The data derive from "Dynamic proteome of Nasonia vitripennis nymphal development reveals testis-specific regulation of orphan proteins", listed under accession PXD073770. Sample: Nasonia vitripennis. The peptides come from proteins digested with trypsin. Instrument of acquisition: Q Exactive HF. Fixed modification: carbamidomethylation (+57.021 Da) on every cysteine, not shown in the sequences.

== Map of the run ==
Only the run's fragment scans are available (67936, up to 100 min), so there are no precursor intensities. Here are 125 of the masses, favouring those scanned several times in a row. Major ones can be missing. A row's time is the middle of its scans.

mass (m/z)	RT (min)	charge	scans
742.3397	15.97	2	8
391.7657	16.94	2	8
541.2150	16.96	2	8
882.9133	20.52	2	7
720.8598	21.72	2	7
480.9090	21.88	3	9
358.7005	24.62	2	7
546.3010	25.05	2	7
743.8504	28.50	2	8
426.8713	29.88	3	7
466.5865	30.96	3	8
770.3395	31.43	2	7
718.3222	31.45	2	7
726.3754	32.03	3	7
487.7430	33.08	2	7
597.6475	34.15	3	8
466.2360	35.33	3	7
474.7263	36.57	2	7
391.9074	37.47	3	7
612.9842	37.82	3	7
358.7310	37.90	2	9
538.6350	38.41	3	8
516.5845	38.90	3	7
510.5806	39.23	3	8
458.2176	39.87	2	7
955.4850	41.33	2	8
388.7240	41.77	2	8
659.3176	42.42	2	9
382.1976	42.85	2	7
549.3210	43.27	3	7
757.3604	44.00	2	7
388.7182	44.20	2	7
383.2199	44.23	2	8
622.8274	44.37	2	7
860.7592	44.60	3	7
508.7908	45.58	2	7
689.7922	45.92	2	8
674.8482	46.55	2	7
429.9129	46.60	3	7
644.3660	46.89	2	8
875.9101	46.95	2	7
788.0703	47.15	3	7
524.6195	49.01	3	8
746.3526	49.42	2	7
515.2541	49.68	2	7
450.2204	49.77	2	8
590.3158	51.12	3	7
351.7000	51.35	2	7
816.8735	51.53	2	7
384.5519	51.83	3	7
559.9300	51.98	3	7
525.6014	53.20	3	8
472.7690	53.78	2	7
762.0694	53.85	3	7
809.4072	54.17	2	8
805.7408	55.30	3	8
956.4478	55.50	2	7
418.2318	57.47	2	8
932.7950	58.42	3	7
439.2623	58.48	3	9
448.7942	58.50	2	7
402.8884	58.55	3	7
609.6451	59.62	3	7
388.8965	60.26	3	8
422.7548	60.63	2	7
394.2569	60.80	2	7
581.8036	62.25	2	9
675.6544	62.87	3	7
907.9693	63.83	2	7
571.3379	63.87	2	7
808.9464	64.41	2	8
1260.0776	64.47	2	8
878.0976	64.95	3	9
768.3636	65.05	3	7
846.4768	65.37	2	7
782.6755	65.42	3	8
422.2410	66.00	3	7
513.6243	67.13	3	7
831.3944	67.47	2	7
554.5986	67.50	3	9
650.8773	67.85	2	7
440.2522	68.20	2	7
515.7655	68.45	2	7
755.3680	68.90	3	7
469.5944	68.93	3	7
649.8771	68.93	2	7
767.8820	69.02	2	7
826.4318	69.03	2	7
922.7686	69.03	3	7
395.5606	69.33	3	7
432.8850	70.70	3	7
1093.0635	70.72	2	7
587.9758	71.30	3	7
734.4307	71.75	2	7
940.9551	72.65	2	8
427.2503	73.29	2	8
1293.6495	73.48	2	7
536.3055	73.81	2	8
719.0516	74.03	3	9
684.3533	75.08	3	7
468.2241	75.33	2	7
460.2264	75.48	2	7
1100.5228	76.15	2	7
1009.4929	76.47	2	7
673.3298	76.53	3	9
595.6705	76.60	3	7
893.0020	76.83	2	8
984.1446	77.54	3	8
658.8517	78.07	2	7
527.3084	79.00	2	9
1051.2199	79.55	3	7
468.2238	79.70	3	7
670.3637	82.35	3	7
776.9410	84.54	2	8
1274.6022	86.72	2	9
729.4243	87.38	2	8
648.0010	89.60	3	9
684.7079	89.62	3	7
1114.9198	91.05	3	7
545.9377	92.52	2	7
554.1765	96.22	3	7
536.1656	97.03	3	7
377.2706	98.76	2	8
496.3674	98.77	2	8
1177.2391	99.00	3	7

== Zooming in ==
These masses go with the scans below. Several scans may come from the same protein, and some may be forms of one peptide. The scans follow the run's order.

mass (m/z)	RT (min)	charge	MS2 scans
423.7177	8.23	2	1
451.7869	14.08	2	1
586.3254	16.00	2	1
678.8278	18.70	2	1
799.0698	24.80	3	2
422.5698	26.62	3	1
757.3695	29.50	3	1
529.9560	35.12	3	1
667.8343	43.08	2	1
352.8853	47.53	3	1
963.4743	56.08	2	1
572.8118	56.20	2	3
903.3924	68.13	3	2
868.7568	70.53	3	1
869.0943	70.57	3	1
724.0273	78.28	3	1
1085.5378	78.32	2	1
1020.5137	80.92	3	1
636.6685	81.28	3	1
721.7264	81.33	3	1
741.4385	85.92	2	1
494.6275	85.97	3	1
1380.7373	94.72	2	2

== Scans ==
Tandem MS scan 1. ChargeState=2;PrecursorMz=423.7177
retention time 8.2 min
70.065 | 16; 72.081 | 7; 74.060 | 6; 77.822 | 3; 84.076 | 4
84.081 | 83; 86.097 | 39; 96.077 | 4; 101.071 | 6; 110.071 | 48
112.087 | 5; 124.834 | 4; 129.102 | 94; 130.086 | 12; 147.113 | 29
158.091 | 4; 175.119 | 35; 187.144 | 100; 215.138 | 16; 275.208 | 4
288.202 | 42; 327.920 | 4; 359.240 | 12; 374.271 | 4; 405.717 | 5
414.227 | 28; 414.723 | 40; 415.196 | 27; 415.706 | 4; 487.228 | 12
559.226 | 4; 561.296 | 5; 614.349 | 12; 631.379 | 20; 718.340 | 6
Ions assigned: 175.119 (y1) | 288.202 (y2) | 718.340 (y6) | 559.226 (b5) | 158.091 (y1-NH3) | 84.081 (imm K-NH3) | 86.097 (imm L/I) | 112.087 (imm R-NH3)
Top candidate: KAEDDIR
Estimated probability: 50%
Alternatives: something else, probability 50%
Protein: Laminin subunit gamma-1 (A0A7M7G9M7), if the peptide is right

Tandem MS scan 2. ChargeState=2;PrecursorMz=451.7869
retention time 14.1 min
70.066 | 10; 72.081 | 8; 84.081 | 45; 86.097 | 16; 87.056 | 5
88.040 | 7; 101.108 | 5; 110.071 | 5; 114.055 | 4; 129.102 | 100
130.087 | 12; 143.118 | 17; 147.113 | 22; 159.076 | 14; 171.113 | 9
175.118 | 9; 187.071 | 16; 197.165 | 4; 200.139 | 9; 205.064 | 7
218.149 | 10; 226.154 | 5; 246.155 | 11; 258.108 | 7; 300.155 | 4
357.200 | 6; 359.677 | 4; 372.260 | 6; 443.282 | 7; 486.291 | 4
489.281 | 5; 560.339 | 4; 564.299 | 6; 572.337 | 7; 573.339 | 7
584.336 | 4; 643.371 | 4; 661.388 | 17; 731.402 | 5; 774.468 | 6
Ions assigned: 147.113 (y1) | 218.149 (y2) | 560.339 (y6) | 661.388 (y7) | 774.468 (y8) | 129.102 (y1-H2O) | 130.087 (y1-NH3) | 200.139 (y2-H2O) | 643.371 (y7-H2O) | 101.108 (a1) | 72.081 (imm V) | 84.081 (imm K-NH3) | 86.097 (imm L/I)
Top candidate: KLTATAVAK
Estimated probability: 95%
Protein: Laminin subunit gamma-1 (A0A7M7G9M7)

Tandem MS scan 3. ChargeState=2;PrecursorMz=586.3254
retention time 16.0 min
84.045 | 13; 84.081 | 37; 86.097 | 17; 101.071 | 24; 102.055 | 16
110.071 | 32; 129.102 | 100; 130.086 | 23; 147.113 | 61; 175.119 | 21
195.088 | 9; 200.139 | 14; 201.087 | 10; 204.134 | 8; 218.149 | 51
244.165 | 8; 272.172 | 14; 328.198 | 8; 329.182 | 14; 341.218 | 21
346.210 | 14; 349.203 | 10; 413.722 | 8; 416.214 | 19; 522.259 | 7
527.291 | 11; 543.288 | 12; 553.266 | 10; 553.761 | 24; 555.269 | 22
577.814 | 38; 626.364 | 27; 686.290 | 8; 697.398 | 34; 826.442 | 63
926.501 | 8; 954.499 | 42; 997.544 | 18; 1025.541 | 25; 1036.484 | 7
Ions assigned: 147.113 (y1) | 218.149 (y2) | 346.210 (y3) | 527.291 (b4) | 626.364 (b5) | 697.398 (b6) | 349.203 (b6^2+) | 826.442 (b7) | 413.722 (b7^2+) | 954.499 (b8) | 1025.541 (b9) | 129.102 (y1-H2O) | 130.086 (y1-NH3) | 200.139 (y2-H2O) | 328.198 (y3-H2O) | 329.182 (y3-NH3) | 926.501 (a8) | 997.544 (a9) | 577.814 (prec-NH3^2+) | 201.087 (internal AE) | 84.045 (imm E-H2O) | 84.081 (imm K-NH3) | 86.097 (imm L/I) | 101.071 (imm Q) | 102.055 (imm E)
Top candidate: RLQEVAEQAK
Estimated probability: 98%
Protein: Laminin subunit gamma-1 (A0A7M7G9M7)

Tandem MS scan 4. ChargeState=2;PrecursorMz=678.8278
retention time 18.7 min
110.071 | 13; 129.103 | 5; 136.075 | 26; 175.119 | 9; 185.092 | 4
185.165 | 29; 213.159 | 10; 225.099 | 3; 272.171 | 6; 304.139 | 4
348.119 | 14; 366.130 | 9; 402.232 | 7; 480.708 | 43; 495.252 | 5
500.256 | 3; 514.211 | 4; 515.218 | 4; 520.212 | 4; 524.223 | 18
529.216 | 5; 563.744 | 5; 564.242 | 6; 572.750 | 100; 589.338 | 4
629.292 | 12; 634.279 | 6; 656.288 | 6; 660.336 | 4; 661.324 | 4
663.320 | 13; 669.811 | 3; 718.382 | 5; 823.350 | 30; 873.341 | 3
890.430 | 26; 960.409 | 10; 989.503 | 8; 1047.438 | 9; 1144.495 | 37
Ions assigned: 175.119 (y1) | 272.171 (y2) | 500.256 (y4) | 663.320 (y5) | 823.350 (y6) | 960.409 (y7) | 480.708 (y7^2+) | 1047.438 (y8) | 524.223 (y8^2+) | 1144.495 (y9) | 572.750 (y9^2+) | 629.292 (y10^2+) | 213.159 (b2) | 515.218 (y8-H2O^2+) | 563.744 (y9-H2O^2+) | 564.242 (y9-NH3^2+) | 185.165 (a2) | 185.092 (internal PS) | 225.099 (internal SH) | 110.071 (imm H) | 136.075 (imm Y)
Top candidate: VLPSHCYNNPR
Estimated probability: 99%
Protein: Laminin subunit gamma-1 (A0A7M7G9M7)

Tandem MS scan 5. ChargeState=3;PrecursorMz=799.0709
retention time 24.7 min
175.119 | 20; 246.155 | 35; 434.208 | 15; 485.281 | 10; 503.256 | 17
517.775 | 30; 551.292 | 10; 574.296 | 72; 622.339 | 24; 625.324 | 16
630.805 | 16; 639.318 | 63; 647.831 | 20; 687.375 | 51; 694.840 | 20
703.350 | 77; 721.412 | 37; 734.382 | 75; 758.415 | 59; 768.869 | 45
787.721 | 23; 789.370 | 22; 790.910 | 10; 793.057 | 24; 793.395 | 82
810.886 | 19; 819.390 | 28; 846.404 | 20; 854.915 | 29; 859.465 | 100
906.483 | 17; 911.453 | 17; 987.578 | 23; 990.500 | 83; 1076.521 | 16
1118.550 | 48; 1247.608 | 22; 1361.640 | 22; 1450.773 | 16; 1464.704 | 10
Ions assigned: 175.119 (y1) | 246.155 (y2) | 503.256 (y4) | 574.296 (y5) | 687.375 (y6) | 758.415 (y7) | 859.465 (y8) | 990.500 (y9) | 1118.550 (y10) | 1247.608 (y11) | 1361.640 (y12) | 485.281 (b4) | 622.339 (b5) | 721.412 (b6) | 906.483 (b8) | 517.775 (b9^2+) | 639.318 (b11^2+) | 703.350 (b12^2+) | 768.869 (b13^2+) | 819.390 (b14^2+) | 854.915 (b15^2+) | 911.453 (b16^2+) | 630.805 (b11-NH3^2+) | 694.840 (b12-NH3^2+) | 810.886 (b14-NH3^2+) | 846.404 (b15-NH3^2+) | 793.057 (prec-H2O^3+) | 793.395 (prec-NH3^3+)
Top candidate: KRAEHVGQQNEQMTAIAQEAR
Estimated probability: 99%
Protein: Laminin subunit gamma-1 (A0A7M7G9M7)

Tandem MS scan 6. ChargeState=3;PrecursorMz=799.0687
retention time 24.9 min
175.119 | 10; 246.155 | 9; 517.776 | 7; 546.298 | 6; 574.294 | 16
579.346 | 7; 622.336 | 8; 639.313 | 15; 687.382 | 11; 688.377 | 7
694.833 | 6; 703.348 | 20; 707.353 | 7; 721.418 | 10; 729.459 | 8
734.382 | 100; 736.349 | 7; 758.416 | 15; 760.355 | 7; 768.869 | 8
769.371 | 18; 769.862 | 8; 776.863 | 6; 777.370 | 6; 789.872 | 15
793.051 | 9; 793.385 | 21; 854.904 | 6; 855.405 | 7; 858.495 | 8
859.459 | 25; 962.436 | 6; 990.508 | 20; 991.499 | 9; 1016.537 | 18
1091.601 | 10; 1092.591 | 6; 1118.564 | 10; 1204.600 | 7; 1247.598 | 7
Same precursor as scan 5 and at about the same time. The peaks in common include that scan's y2, y5, y6, y7, y8, y9, y10 and y11.
Ions assigned: 175.119 (y1) | 246.155 (y2) | 574.294 (y5) | 687.382 (y6) | 758.416 (y7) | 859.459 (y8) | 990.508 (y9) | 1118.564 (y10) | 1247.598 (y11) | 622.336 (b5) | 721.418 (b6) | 517.776 (b9^2+) | 639.313 (b11^2+) | 703.348 (b12^2+) | 768.869 (b13^2+) | 854.904 (b15^2+) | 736.349 (y13-H2O^2+) | 1016.537 (b9-H2O) | 694.833 (b12-NH3^2+) | 760.355 (b13-NH3^2+) | 793.051 (prec-H2O^3+) | 793.385 (prec-NH3^3+) | 855.405 (b15^2+ iso1)
Top candidate: KRAEHVGQQNEQMTAIAQEAR
Estimated probability: 99%
Protein: Laminin subunit gamma-1 (A0A7M7G9M7)

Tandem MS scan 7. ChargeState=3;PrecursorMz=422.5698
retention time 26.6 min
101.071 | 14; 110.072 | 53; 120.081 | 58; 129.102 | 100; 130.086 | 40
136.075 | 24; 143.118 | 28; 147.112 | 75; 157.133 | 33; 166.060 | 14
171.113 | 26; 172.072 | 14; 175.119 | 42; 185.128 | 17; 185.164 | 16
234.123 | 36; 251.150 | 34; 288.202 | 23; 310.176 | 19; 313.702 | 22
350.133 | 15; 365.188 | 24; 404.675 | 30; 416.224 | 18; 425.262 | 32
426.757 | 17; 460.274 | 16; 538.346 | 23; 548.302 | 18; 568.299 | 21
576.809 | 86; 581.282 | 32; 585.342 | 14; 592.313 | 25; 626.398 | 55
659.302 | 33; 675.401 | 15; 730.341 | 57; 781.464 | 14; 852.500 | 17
Ions assigned: 175.119 (y1) | 288.202 (y2) | 425.262 (y3) | 538.346 (y4) | 781.464 (y6) | 852.500 (y7) | 426.757 (y7^2+) | 548.302 (y9^2+) | 576.809 (y10^2+) | 171.113 (b2) | 568.299 (y10-NH3^2+) | 143.118 (a2) | 110.072 (imm H)
Top candidate: LGNEADKLHLR
Estimated probability: 99%
Protein: Laminin subunit gamma-1 (A0A7M7G9M7)

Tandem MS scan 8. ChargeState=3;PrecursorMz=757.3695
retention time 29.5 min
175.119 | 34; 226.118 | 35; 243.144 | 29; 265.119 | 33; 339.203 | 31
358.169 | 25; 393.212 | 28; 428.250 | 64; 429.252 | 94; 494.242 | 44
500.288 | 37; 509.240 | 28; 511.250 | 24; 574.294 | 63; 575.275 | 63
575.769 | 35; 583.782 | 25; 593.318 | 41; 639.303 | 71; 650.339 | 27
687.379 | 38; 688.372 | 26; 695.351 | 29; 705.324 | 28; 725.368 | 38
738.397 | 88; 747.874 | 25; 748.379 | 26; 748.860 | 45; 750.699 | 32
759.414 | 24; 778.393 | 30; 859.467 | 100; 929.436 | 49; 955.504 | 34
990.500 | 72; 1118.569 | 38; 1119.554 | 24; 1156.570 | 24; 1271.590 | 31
Ions assigned: 175.119 (y1) | 574.294 (y5) | 687.379 (y6) | 859.467 (y8) | 990.500 (y9) | 1118.569 (y10) | 494.242 (b4) | 593.318 (b5) | 650.339 (b6) | 778.393 (b7) | 575.275 (b10^2+) | 639.303 (b11^2+) | 358.169 (y3-NH3) | 750.699 (prec-NH3^3+)
Top candidate: RAEHVGQQNEQMTAIAQEAR selected as M+3
Estimated probability: 85%
Alternatives: RAEHVGQQN(+0.98)EQMTAIAQEAR selected as M+2, probability 5%
The extra dalton could be deamidation or an isotope peak.
Protein: Laminin subunit gamma-1 (A0A7M7G9M7)

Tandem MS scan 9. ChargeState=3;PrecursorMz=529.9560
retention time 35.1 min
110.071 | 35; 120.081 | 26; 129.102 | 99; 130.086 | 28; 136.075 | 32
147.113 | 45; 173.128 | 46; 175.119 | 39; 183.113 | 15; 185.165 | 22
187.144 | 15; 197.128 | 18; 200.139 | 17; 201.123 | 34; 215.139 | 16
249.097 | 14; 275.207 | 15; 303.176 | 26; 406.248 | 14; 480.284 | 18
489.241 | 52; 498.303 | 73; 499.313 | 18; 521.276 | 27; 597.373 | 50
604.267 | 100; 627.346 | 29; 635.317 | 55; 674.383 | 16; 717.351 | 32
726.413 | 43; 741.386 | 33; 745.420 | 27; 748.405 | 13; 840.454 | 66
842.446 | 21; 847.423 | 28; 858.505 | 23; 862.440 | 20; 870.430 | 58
Ions assigned: 147.113 (y1) | 275.207 (y2) | 406.248 (y3) | 521.276 (y4) | 635.317 (y5) | 748.405 (y6) | 862.440 (y7) | 498.303 (b4) | 597.373 (b5) | 726.413 (b6) | 840.454 (b7) | 129.102 (y1-H2O) | 130.086 (y1-NH3)
Top candidate: LRVEVENINDMKK
Estimated probability: 99%
Protein: Laminin subunit gamma-1 (A0A7M7G9M7)

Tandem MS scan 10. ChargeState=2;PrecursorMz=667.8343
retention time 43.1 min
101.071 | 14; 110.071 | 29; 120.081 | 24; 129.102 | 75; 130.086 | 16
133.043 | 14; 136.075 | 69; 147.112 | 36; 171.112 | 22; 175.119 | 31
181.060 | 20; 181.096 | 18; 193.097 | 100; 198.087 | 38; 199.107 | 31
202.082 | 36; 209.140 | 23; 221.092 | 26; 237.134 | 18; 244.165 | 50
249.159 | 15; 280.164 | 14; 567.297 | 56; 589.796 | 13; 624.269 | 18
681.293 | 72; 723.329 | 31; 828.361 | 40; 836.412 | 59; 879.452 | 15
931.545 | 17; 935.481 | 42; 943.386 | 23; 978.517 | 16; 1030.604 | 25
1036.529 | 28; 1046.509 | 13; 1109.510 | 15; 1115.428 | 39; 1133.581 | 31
Ions assigned: 147.112 (y1) | 723.329 (y6) | 836.412 (y7) | 935.481 (y8) | 1036.529 (y9) | 1133.581 (y10) | 567.297 (y10^2+) | 202.082 (b2) | 129.102 (y1-H2O) | 130.086 (y1-NH3) | 120.081 (imm F)
Top candidate: SNPTVINEEGFK
Estimated probability: 99%
Protein: Laminin subunit gamma-1 (A0A7M7G9M7)
Probable second peptide in the scan: GYGDDFGGYNDR/2 at m/z 668.27, with 175.119 (y1) | 221.092 (b2) | 624.269 (y5) | 681.293 (y6) | 828.361 (y7) | 943.386 (y8)

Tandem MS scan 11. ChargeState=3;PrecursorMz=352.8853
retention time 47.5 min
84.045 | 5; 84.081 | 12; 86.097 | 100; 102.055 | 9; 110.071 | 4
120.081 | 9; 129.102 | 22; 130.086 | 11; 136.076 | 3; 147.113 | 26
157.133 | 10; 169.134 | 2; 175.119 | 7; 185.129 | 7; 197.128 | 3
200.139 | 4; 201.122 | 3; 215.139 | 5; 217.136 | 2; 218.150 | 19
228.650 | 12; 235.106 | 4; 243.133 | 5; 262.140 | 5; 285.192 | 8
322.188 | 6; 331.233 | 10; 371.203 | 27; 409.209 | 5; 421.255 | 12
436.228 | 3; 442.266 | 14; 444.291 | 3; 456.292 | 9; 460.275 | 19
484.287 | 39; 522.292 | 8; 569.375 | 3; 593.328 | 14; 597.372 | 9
Ions assigned: 147.113 (y1) | 218.150 (y2) | 331.233 (y3) | 460.275 (y4) | 371.203 (b3) | 484.287 (b4) | 597.372 (b5) | 129.102 (y1-H2O) | 130.086 (y1-NH3) | 200.139 (y2-H2O) | 201.122 (y2-NH3) | 442.266 (y4-H2O) | 120.081 (b2-NH3^2+) | 456.292 (a4) | 569.375 (a5) | 157.133 (internal LA-CO) | 185.129 (internal LA) | 215.139 (internal LE-CO) | 243.133 (internal LE) | 84.045 (imm E-H2O) | 84.081 (imm K-NH3) | 86.097 (imm L/I) | 102.055 (imm E)
Top candidate: VRDLLELAK
Estimated probability: 99%
Protein: Laminin subunit gamma-1 (A0A7M7G9M7)

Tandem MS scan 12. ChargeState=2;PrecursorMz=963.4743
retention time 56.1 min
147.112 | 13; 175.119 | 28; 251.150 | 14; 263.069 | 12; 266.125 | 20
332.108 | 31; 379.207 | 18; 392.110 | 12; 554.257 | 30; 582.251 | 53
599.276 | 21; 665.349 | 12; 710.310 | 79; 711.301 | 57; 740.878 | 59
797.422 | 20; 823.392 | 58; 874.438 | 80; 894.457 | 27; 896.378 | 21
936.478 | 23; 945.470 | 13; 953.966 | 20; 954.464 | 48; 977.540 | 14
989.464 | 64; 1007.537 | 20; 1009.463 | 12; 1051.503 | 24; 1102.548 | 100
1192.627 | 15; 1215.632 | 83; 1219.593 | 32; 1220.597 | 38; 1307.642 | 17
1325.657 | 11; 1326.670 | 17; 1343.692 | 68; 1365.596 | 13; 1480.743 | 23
Ions assigned: 175.119 (y1) | 874.438 (y8) | 989.464 (y9) | 1102.548 (y10) | 1215.632 (y11) | 1343.692 (y12) | 1480.743 (y13) | 740.878 (y13^2+) | 797.422 (y14^2+) | 332.108 (b3) | 582.251 (b5) | 710.310 (b6) | 823.392 (b7) | 936.478 (b8) | 1051.503 (b9) | 1326.670 (y12-NH3) | 554.257 (a5) | 953.966 (prec-H2O^2+) | 954.464 (prec-NH3^2+) | 251.150 (internal IH) | 266.125 (internal HQ) | 379.207 (internal IHQ)
Top candidate: SEDIHQILDGSEQNAIR selected as M+1
Estimated probability: 99%
Protein: Laminin subunit gamma-1 (A0A7M7G9M7)

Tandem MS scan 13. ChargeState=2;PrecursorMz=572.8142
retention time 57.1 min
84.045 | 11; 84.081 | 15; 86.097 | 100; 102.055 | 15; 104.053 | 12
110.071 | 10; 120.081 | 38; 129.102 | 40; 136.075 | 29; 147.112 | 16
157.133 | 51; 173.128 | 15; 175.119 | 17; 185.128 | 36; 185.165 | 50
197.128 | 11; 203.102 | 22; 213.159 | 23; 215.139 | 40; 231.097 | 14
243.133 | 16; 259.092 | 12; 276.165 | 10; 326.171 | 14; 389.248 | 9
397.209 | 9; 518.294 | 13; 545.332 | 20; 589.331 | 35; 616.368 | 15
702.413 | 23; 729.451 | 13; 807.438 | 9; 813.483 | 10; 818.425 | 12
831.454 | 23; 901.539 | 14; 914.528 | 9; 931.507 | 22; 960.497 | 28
Ions assigned: 175.119 (y1) | 276.165 (y2) | 389.248 (y3) | 518.294 (y4) | 589.331 (y5) | 702.413 (y6) | 831.454 (y7) | 960.497 (y8) | 185.128 (b2) | 157.133 (a2) | 84.045 (imm E-H2O) | 86.097 (imm L/I) | 102.055 (imm E)
Top candidate: ALEEIAEITR
Estimated probability: 99%
Protein: Laminin subunit gamma-1 (A0A7M7G9M7)

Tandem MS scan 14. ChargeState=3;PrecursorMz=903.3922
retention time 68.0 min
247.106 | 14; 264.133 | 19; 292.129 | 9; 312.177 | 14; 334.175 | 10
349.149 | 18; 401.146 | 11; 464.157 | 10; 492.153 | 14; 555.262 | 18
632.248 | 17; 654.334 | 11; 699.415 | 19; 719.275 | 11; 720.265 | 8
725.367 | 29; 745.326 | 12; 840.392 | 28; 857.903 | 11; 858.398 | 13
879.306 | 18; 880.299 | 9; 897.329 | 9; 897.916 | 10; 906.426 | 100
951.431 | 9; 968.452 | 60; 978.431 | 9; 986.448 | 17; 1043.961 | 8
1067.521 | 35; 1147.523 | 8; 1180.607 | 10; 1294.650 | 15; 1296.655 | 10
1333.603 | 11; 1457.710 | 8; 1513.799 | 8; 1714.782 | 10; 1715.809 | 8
Ions assigned: 312.177 (y2) | 555.262 (y4) | 654.334 (y5) | 725.367 (y6) | 840.392 (y7) | 968.452 (y8) | 1067.521 (y9) | 1180.607 (y10) | 1294.650 (y11) | 1457.710 (y12) | 1714.782 (y14) | 857.903 (y14^2+) | 906.426 (y15^2+) | 986.448 (y16^2+) | 1043.961 (y17^2+) | 292.129 (b2) | 349.149 (b3) | 897.329 (b7) | 951.431 (y8-NH3) | 897.916 (y15-NH3^2+) | 492.153 (b4-NH3) | 719.275 (b6-H2O) | 720.265 (b6-NH3) | 879.306 (b7-H2O) | 880.299 (b7-NH3) | 264.133 (a2) | 632.248 (internal PPCYN) | 858.398 (y14^2+ iso1)
Top candidate: QYGCIDCPPCYNLVQDAVNEHR
Estimated probability: 99%
Protein: Laminin subunit gamma-1 (A0A7M7G9M7)

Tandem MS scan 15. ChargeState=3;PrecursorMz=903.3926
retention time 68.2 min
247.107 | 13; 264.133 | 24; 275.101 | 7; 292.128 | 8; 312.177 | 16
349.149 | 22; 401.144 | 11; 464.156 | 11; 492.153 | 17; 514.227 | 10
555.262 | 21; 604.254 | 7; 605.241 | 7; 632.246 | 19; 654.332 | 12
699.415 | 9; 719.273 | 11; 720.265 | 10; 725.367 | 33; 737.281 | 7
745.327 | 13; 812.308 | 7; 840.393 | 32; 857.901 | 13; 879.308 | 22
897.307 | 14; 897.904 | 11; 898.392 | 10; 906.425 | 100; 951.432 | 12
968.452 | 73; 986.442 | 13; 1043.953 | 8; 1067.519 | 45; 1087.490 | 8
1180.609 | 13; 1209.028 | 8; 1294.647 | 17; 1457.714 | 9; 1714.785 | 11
The same precursor as scan 14 and at about the same time. The peaks in common include that scan's y10, y11, y12, y14, y14^2+, y15^2+, y16^2+ and y17^2+.
Ions assigned: 312.177 (y2) | 555.262 (y4) | 654.332 (y5) | 725.367 (y6) | 840.393 (y7) | 968.452 (y8) | 1067.519 (y9) | 1180.609 (y10) | 1294.647 (y11) | 1457.714 (y12) | 1714.785 (y14) | 857.901 (y14^2+) | 906.425 (y15^2+) | 986.442 (y16^2+) | 1043.953 (y17^2+) | 1209.028 (y20^2+) | 292.128 (b2) | 349.149 (b3) | 951.432 (y8-NH3) | 275.101 (b2-NH3) | 492.153 (b4-NH3) | 604.254 (b5-H2O) | 605.241 (b5-NH3) | 719.273 (b6-H2O) | 720.265 (b6-NH3) | 879.308 (b7-H2O) | 264.133 (a2) | 632.246 (internal PPCYN) | 745.327 (internal PPCYNL)
Top candidate: QYGCIDCPPCYNLVQDAVNEHR
Estimated probability: 99%
Protein: Laminin subunit gamma-1 (A0A7M7G9M7)

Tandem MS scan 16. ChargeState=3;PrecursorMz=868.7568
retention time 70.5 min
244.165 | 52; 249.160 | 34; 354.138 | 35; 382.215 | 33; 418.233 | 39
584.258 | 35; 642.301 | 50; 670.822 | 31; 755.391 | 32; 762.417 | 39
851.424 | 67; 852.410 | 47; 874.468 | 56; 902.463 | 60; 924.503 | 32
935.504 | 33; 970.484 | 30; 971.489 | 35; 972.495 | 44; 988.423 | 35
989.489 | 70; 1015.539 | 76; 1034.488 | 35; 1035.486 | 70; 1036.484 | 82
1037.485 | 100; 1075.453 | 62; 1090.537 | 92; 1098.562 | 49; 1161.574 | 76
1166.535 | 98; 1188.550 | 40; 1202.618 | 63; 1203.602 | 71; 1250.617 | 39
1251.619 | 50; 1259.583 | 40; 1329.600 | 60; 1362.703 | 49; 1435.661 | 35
Ions assigned: 418.233 (y4) | 874.468 (y9) | 989.489 (y10) | 1090.537 (y11) | 1161.574 (y12) | 851.424 (b7) | 1166.535 (b10) | 1329.600 (b11) | 971.489 (y10-H2O) | 1034.488 (b9-NH3) | 972.495 (y10-H2O iso1) | 1035.486 (b9-NH3 iso1) | 1036.484 (b9-NH3 iso2) | 1037.485 (b9-NH3 iso3)
Top candidate: IHEQLTEAEDYLATDGQSALAEAK selected as M+1
Estimated probability: 90%
Protein: Laminin subunit gamma-1 (A0A7M7G9M7)

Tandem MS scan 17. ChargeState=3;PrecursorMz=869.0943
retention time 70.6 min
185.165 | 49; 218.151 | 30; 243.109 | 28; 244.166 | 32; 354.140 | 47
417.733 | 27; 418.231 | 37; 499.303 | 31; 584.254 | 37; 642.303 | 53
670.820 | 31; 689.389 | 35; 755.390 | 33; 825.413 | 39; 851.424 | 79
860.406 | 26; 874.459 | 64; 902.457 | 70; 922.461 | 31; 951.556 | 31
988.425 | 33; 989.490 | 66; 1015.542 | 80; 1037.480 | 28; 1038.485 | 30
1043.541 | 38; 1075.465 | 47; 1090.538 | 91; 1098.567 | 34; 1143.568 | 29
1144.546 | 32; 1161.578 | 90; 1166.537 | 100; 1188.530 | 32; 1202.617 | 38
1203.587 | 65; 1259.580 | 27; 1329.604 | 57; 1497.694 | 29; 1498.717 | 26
Ions assigned: 218.151 (y2) | 418.231 (y4) | 689.389 (y7) | 874.459 (y9) | 989.490 (y10) | 1090.538 (y11) | 1161.578 (y12) | 851.424 (b7) | 922.461 (b8) | 1166.537 (b10) | 1329.604 (b11) | 1143.568 (y12-H2O) | 1144.546 (y12-NH3)
Top candidate: IHEQLTEAEDYLATDGQSALAEAK selected as M+2
Estimated probability: 90%
Protein: Laminin subunit gamma-1 (A0A7M7G9M7)

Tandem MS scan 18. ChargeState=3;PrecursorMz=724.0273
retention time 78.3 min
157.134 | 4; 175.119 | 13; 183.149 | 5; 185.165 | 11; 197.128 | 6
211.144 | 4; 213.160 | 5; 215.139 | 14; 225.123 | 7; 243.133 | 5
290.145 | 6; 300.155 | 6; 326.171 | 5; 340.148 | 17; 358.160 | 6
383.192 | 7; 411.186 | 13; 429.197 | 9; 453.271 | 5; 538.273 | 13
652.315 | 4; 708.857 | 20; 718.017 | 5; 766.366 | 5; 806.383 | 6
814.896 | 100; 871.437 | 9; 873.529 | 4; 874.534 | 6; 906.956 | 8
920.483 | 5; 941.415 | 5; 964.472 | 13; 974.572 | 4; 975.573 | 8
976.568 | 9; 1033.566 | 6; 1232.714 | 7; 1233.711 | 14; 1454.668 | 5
Ions assigned: 175.119 (y1) | 290.145 (y2) | 652.315 (y11^2+) | 708.857 (y12^2+) | 766.366 (y13^2+) | 814.896 (y14^2+) | 871.437 (y15^2+) | 906.956 (y16^2+) | 964.472 (y17^2+) | 243.133 (b2) | 358.160 (b3) | 429.197 (b4) | 806.383 (y14-NH3^2+) | 225.123 (b2-H2O) | 340.148 (b3-H2O) | 411.186 (b4-H2O) | 215.139 (a2) | 718.017 (prec-H2O^3+) | 183.149 (internal LP-CO) | 211.144 (internal LP) | 300.155 (internal LDA) | 326.171 (internal LPD)
Top candidate: ELDALPDISNADLDRLEDR
Estimated probability: 99%
Protein: Laminin subunit gamma-1 (A0A7M7G9M7)

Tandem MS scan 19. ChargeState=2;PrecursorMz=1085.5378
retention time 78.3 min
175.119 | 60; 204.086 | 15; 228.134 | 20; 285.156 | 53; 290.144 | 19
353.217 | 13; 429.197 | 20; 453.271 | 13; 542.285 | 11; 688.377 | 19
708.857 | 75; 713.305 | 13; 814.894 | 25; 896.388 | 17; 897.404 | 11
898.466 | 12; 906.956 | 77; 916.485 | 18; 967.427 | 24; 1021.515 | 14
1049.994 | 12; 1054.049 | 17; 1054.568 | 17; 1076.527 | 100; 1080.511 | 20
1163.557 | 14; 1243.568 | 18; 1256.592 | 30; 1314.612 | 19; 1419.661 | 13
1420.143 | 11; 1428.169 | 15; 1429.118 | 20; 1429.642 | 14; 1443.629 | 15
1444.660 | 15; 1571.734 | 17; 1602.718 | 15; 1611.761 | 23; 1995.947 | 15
The same neutral mass as scan 18, in a different charge state and at about the same time. Recurring here: that scan's b4, y1, y2, y12^2+, y14^2+ and y16^2+.
Ions assigned: 175.119 (y1) | 290.144 (y2) | 688.377 (y5) | 916.485 (y7) | 708.857 (y12^2+) | 814.894 (y14^2+) | 906.956 (y16^2+) | 429.197 (b4) | 542.285 (b5) | 1995.947 (b18) | 898.466 (y7-H2O) | 1611.761 (y14-NH3) | 1076.527 (prec-H2O^2+)
Top candidate: ELDALPDISNADLDRLEDR
Estimated probability: 90%
Protein: Laminin subunit gamma-1 (A0A7M7G9M7)

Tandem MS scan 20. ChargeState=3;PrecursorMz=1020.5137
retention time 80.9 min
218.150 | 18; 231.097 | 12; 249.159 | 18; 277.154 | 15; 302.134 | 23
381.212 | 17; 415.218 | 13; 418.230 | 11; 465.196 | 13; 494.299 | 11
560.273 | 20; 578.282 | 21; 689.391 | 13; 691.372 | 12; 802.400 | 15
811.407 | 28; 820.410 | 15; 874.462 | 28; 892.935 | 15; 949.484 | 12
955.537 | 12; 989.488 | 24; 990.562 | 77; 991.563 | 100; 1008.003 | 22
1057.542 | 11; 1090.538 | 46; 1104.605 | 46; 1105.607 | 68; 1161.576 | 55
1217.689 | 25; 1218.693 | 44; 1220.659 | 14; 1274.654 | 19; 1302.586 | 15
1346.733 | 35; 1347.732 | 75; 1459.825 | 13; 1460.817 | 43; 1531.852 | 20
Ions assigned: 218.150 (y2) | 418.230 (y4) | 874.462 (y9) | 989.488 (y10) | 1090.538 (y11) | 1161.576 (y12) | 1274.654 (y13) | 811.407 (b14^2+) | 892.935 (b15^2+) | 949.484 (b16^2+) | 802.400 (b14-H2O^2+) | 302.134 (internal TEA) | 415.218 (internal LTEA)
Top candidate: VLDKIHEQLTEAEDYLATDGQSALAEAK selected as M+1
Estimated probability: 90%
Protein: Laminin subunit gamma-1 (A0A7M7G9M7)

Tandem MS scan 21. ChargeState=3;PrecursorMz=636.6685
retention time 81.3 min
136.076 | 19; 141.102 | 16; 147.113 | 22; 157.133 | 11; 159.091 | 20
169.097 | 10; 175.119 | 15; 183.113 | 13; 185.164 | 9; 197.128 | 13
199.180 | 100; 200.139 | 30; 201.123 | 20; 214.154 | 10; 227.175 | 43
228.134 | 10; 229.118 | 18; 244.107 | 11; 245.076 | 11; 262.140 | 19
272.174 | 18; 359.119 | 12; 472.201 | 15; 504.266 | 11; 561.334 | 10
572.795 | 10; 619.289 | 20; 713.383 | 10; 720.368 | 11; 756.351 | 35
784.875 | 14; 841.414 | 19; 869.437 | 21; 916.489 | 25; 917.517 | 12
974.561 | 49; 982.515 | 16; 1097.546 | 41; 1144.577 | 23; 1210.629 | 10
Ions assigned: 147.113 (y1) | 262.140 (y2) | 504.266 (y4) | 619.289 (y5) | 756.351 (y6) | 869.437 (y7) | 982.515 (y8) | 1097.546 (y9) | 1210.629 (y10) | 784.875 (y13^2+) | 841.414 (y14^2+) | 227.175 (b2) | 199.180 (a2) | 200.139 (internal NI-CO) | 201.123 (internal LD-CO) | 228.134 (internal NI) | 229.118 (internal LD) | 245.076 (internal DE) | 359.119 (internal DEN) | 472.201 (internal LDEN)
Top candidate: ILLDENIDLIHDIEDK
Estimated probability: 99%
Protein: Laminin subunit gamma-1 (A0A7M7G9M7)

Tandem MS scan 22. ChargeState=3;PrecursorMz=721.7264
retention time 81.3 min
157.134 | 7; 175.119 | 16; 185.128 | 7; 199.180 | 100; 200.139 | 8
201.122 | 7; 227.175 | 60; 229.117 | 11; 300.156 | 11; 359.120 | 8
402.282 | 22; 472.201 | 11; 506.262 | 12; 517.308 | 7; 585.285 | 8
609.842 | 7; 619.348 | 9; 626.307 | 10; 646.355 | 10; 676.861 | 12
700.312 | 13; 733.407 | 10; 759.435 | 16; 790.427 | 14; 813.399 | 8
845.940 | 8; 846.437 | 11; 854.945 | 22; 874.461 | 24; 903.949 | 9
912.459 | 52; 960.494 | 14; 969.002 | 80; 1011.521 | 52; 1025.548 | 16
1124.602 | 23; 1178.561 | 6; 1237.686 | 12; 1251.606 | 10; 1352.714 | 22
Compared with scan 21, this peptide measures about 255.17 Da heavier. The peaks in common include scan 21's b2. Shifted by that mass: scan 21's y1 to 402.282 (y3 here), y2 to 517.308 (y4 here), y4 to 759.435 (y6 here), y5 to 874.461 (y7 here), y6 to 1011.521 (y8 here).
Ions assigned: 175.119 (y1) | 402.282 (y3) | 517.308 (y4) | 646.355 (y5) | 759.435 (y6) | 874.461 (y7) | 1011.521 (y8) | 506.262 (y8^2+) | 1124.602 (y9) | 1237.686 (y10) | 619.348 (y10^2+) | 1352.714 (y11) | 676.861 (y11^2+) | 733.407 (y12^2+) | 790.427 (y13^2+) | 854.945 (y14^2+) | 912.459 (y15^2+) | 969.002 (y16^2+) | 1025.548 (y17^2+) | 227.175 (b2) | 845.940 (y14-H2O^2+) | 846.437 (y14-NH3^2+) | 903.949 (y15-NH3^2+) | 960.494 (y16-NH3^2+) | 199.180 (a2) | 201.122 (internal LD-CO) | 229.117 (internal LD) | 359.120 (internal DEN) | 472.201 (internal LDEN)
Top candidate: ILLDENIDLIHDIEDKVR
Estimated probability: 99%
Protein: Laminin subunit gamma-1 (A0A7M7G9M7)

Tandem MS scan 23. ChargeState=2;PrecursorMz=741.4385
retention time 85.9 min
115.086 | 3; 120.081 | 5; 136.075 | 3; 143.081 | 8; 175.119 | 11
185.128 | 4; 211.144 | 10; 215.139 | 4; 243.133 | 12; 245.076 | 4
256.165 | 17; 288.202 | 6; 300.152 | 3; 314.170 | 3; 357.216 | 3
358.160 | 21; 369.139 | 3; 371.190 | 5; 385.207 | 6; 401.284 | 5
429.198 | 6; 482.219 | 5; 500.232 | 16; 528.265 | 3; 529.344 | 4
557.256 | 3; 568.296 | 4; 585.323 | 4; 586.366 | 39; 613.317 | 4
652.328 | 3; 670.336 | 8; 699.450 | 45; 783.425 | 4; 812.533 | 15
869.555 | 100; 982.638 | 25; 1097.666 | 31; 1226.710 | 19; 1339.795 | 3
Ions assigned: 175.119 (y1) | 288.202 (y2) | 401.284 (y3) | 529.344 (y4) | 586.366 (y5) | 699.450 (y6) | 812.533 (y7) | 869.555 (y8) | 982.638 (y9) | 1097.666 (y10) | 1226.710 (y11) | 1339.795 (y12) | 143.081 (b2) | 256.165 (b3) | 385.207 (b4) | 500.232 (b5) | 613.317 (b6) | 670.336 (b7) | 783.425 (b8) | 482.219 (b5-H2O) | 652.328 (b7-H2O) | 115.086 (a2) | 585.323 (a6) | 185.128 (internal AL) | 215.139 (internal LE-CO) | 243.133 (internal LE) | 245.076 (internal ED) | 314.170 (internal ALE) | 358.160 (internal LED) | 429.198 (internal ALED)
Top candidate: AALEDIGIIGQLIR
Estimated probability: 99%
Protein: Laminin subunit gamma-1 (A0A7M7G9M7)

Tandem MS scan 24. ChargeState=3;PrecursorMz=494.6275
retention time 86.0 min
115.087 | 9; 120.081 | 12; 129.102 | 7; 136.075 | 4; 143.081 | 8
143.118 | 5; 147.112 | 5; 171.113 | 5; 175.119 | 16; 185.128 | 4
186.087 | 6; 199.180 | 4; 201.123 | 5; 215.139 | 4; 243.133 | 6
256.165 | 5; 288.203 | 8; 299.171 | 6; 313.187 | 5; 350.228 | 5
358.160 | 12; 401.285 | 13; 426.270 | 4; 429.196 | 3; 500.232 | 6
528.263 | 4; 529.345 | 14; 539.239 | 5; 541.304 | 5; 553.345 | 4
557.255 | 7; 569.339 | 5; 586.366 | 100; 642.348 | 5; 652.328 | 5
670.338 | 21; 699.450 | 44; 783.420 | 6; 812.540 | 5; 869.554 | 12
Same neutral mass as scan 23, at another charge and at about the same time. The peaks in common include scan 23's y1, y2, y3, y4, y5, y6, y7 and y8.
Ions assigned: 175.119 (y1) | 288.203 (y2) | 401.285 (y3) | 529.345 (y4) | 586.366 (y5) | 699.450 (y6) | 350.228 (y6^2+) | 812.540 (y7) | 869.554 (y8) | 143.081 (b2) | 256.165 (b3) | 500.232 (b5) | 670.338 (b7) | 783.420 (b8) | 569.339 (y5-NH3) | 652.328 (b7-H2O) | 115.087 (a2) | 642.348 (a7) | 143.118 (internal IG-CO) | 171.113 (internal IG) | 185.128 (internal AL) | 186.087 (internal GQ) | 215.139 (internal LE-CO) | 243.133 (internal LE) | 299.171 (internal IGQ) | 358.160 (internal LED) | 429.196 (internal ALED)
Top candidate: AALEDIGIIGQLIR
Estimated probability: 99%
Protein: Laminin subunit gamma-1 (A0A7M7G9M7)

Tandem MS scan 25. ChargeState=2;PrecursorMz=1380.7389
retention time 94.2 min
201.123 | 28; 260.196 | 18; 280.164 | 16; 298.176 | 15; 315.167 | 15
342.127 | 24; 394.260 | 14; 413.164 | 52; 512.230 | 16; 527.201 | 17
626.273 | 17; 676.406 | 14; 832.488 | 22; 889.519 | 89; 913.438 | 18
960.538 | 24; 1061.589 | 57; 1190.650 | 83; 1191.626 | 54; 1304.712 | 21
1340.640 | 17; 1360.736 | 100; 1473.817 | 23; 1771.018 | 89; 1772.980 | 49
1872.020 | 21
Ions assigned: -
Top candidate: no reliable match

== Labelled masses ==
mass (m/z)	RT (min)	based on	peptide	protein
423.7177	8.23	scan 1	KAEDDIR (uncertain)	Laminin subunit gamma-1 (A0A7M7G9M7), if the peptide is right
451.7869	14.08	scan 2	KLTATAVAK	Laminin subunit gamma-1 (A0A7M7G9M7)
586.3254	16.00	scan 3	RLQEVAEQAK	Laminin subunit gamma-1 (A0A7M7G9M7)
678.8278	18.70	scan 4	VLPSHCYNNPR	Laminin subunit gamma-1 (A0A7M7G9M7)
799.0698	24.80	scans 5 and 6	KRAEHVGQQNEQMTAIAQEAR	Laminin subunit gamma-1 (A0A7M7G9M7)
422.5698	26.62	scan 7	LGNEADKLHLR	Laminin subunit gamma-1 (A0A7M7G9M7)
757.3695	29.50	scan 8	RAEHVGQQNEQMTAIAQEAR selected as M+3	Laminin subunit gamma-1 (A0A7M7G9M7)
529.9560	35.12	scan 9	LRVEVENINDMKK	Laminin subunit gamma-1 (A0A7M7G9M7)
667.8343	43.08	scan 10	SNPTVINEEGFK	Laminin subunit gamma-1 (A0A7M7G9M7)
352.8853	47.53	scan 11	VRDLLELAK	Laminin subunit gamma-1 (A0A7M7G9M7)
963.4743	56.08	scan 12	SEDIHQILDGSEQNAIR selected as M+1	Laminin subunit gamma-1 (A0A7M7G9M7)
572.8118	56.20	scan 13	ALEEIAEITR	Laminin subunit gamma-1 (A0A7M7G9M7)
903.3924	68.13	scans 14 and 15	QYGCIDCPPCYNLVQDAVNEHR	Laminin subunit gamma-1 (A0A7M7G9M7)
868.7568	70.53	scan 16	IHEQLTEAEDYLATDGQSALAEAK selected as M+1	Laminin subunit gamma-1 (A0A7M7G9M7)
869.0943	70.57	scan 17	IHEQLTEAEDYLATDGQSALAEAK selected as M+2	Laminin subunit gamma-1 (A0A7M7G9M7)
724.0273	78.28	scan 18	ELDALPDISNADLDRLEDR	Laminin subunit gamma-1 (A0A7M7G9M7)
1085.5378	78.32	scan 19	ELDALPDISNADLDRLEDR	Laminin subunit gamma-1 (A0A7M7G9M7)
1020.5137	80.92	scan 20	VLDKIHEQLTEAEDYLATDGQSALAEAK selected as M+1	Laminin subunit gamma-1 (A0A7M7G9M7)
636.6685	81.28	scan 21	ILLDENIDLIHDIEDK	Laminin subunit gamma-1 (A0A7M7G9M7)
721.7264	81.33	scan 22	ILLDENIDLIHDIEDKVR	Laminin subunit gamma-1 (A0A7M7G9M7)
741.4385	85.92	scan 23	AALEDIGIIGQLIR	Laminin subunit gamma-1 (A0A7M7G9M7)
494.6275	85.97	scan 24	AALEDIGIIGQLIR	Laminin subunit gamma-1 (A0A7M7G9M7)
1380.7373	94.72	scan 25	unlabelled	-

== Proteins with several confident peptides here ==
- Scans 2, 3, 4, 5, 6, 7, 8, 9, 10, 11, 12, 13, 14, 15, 16, 17, 18, 19, 20, 21, 22, 23 and 24: 18 peptides of Laminin subunit gamma-1 (A0A7M7G9M7). These scans cover residues 1024-1045, 1060-1071, 1081-1089, 1146-1194, 1206-1215, 1258-1266, 1312-1329, 1396-1409, 1415-1431, 1467-1477, 1523-1551 and 1592-1615 of its 1618 residues. Scan 1 may belong here too.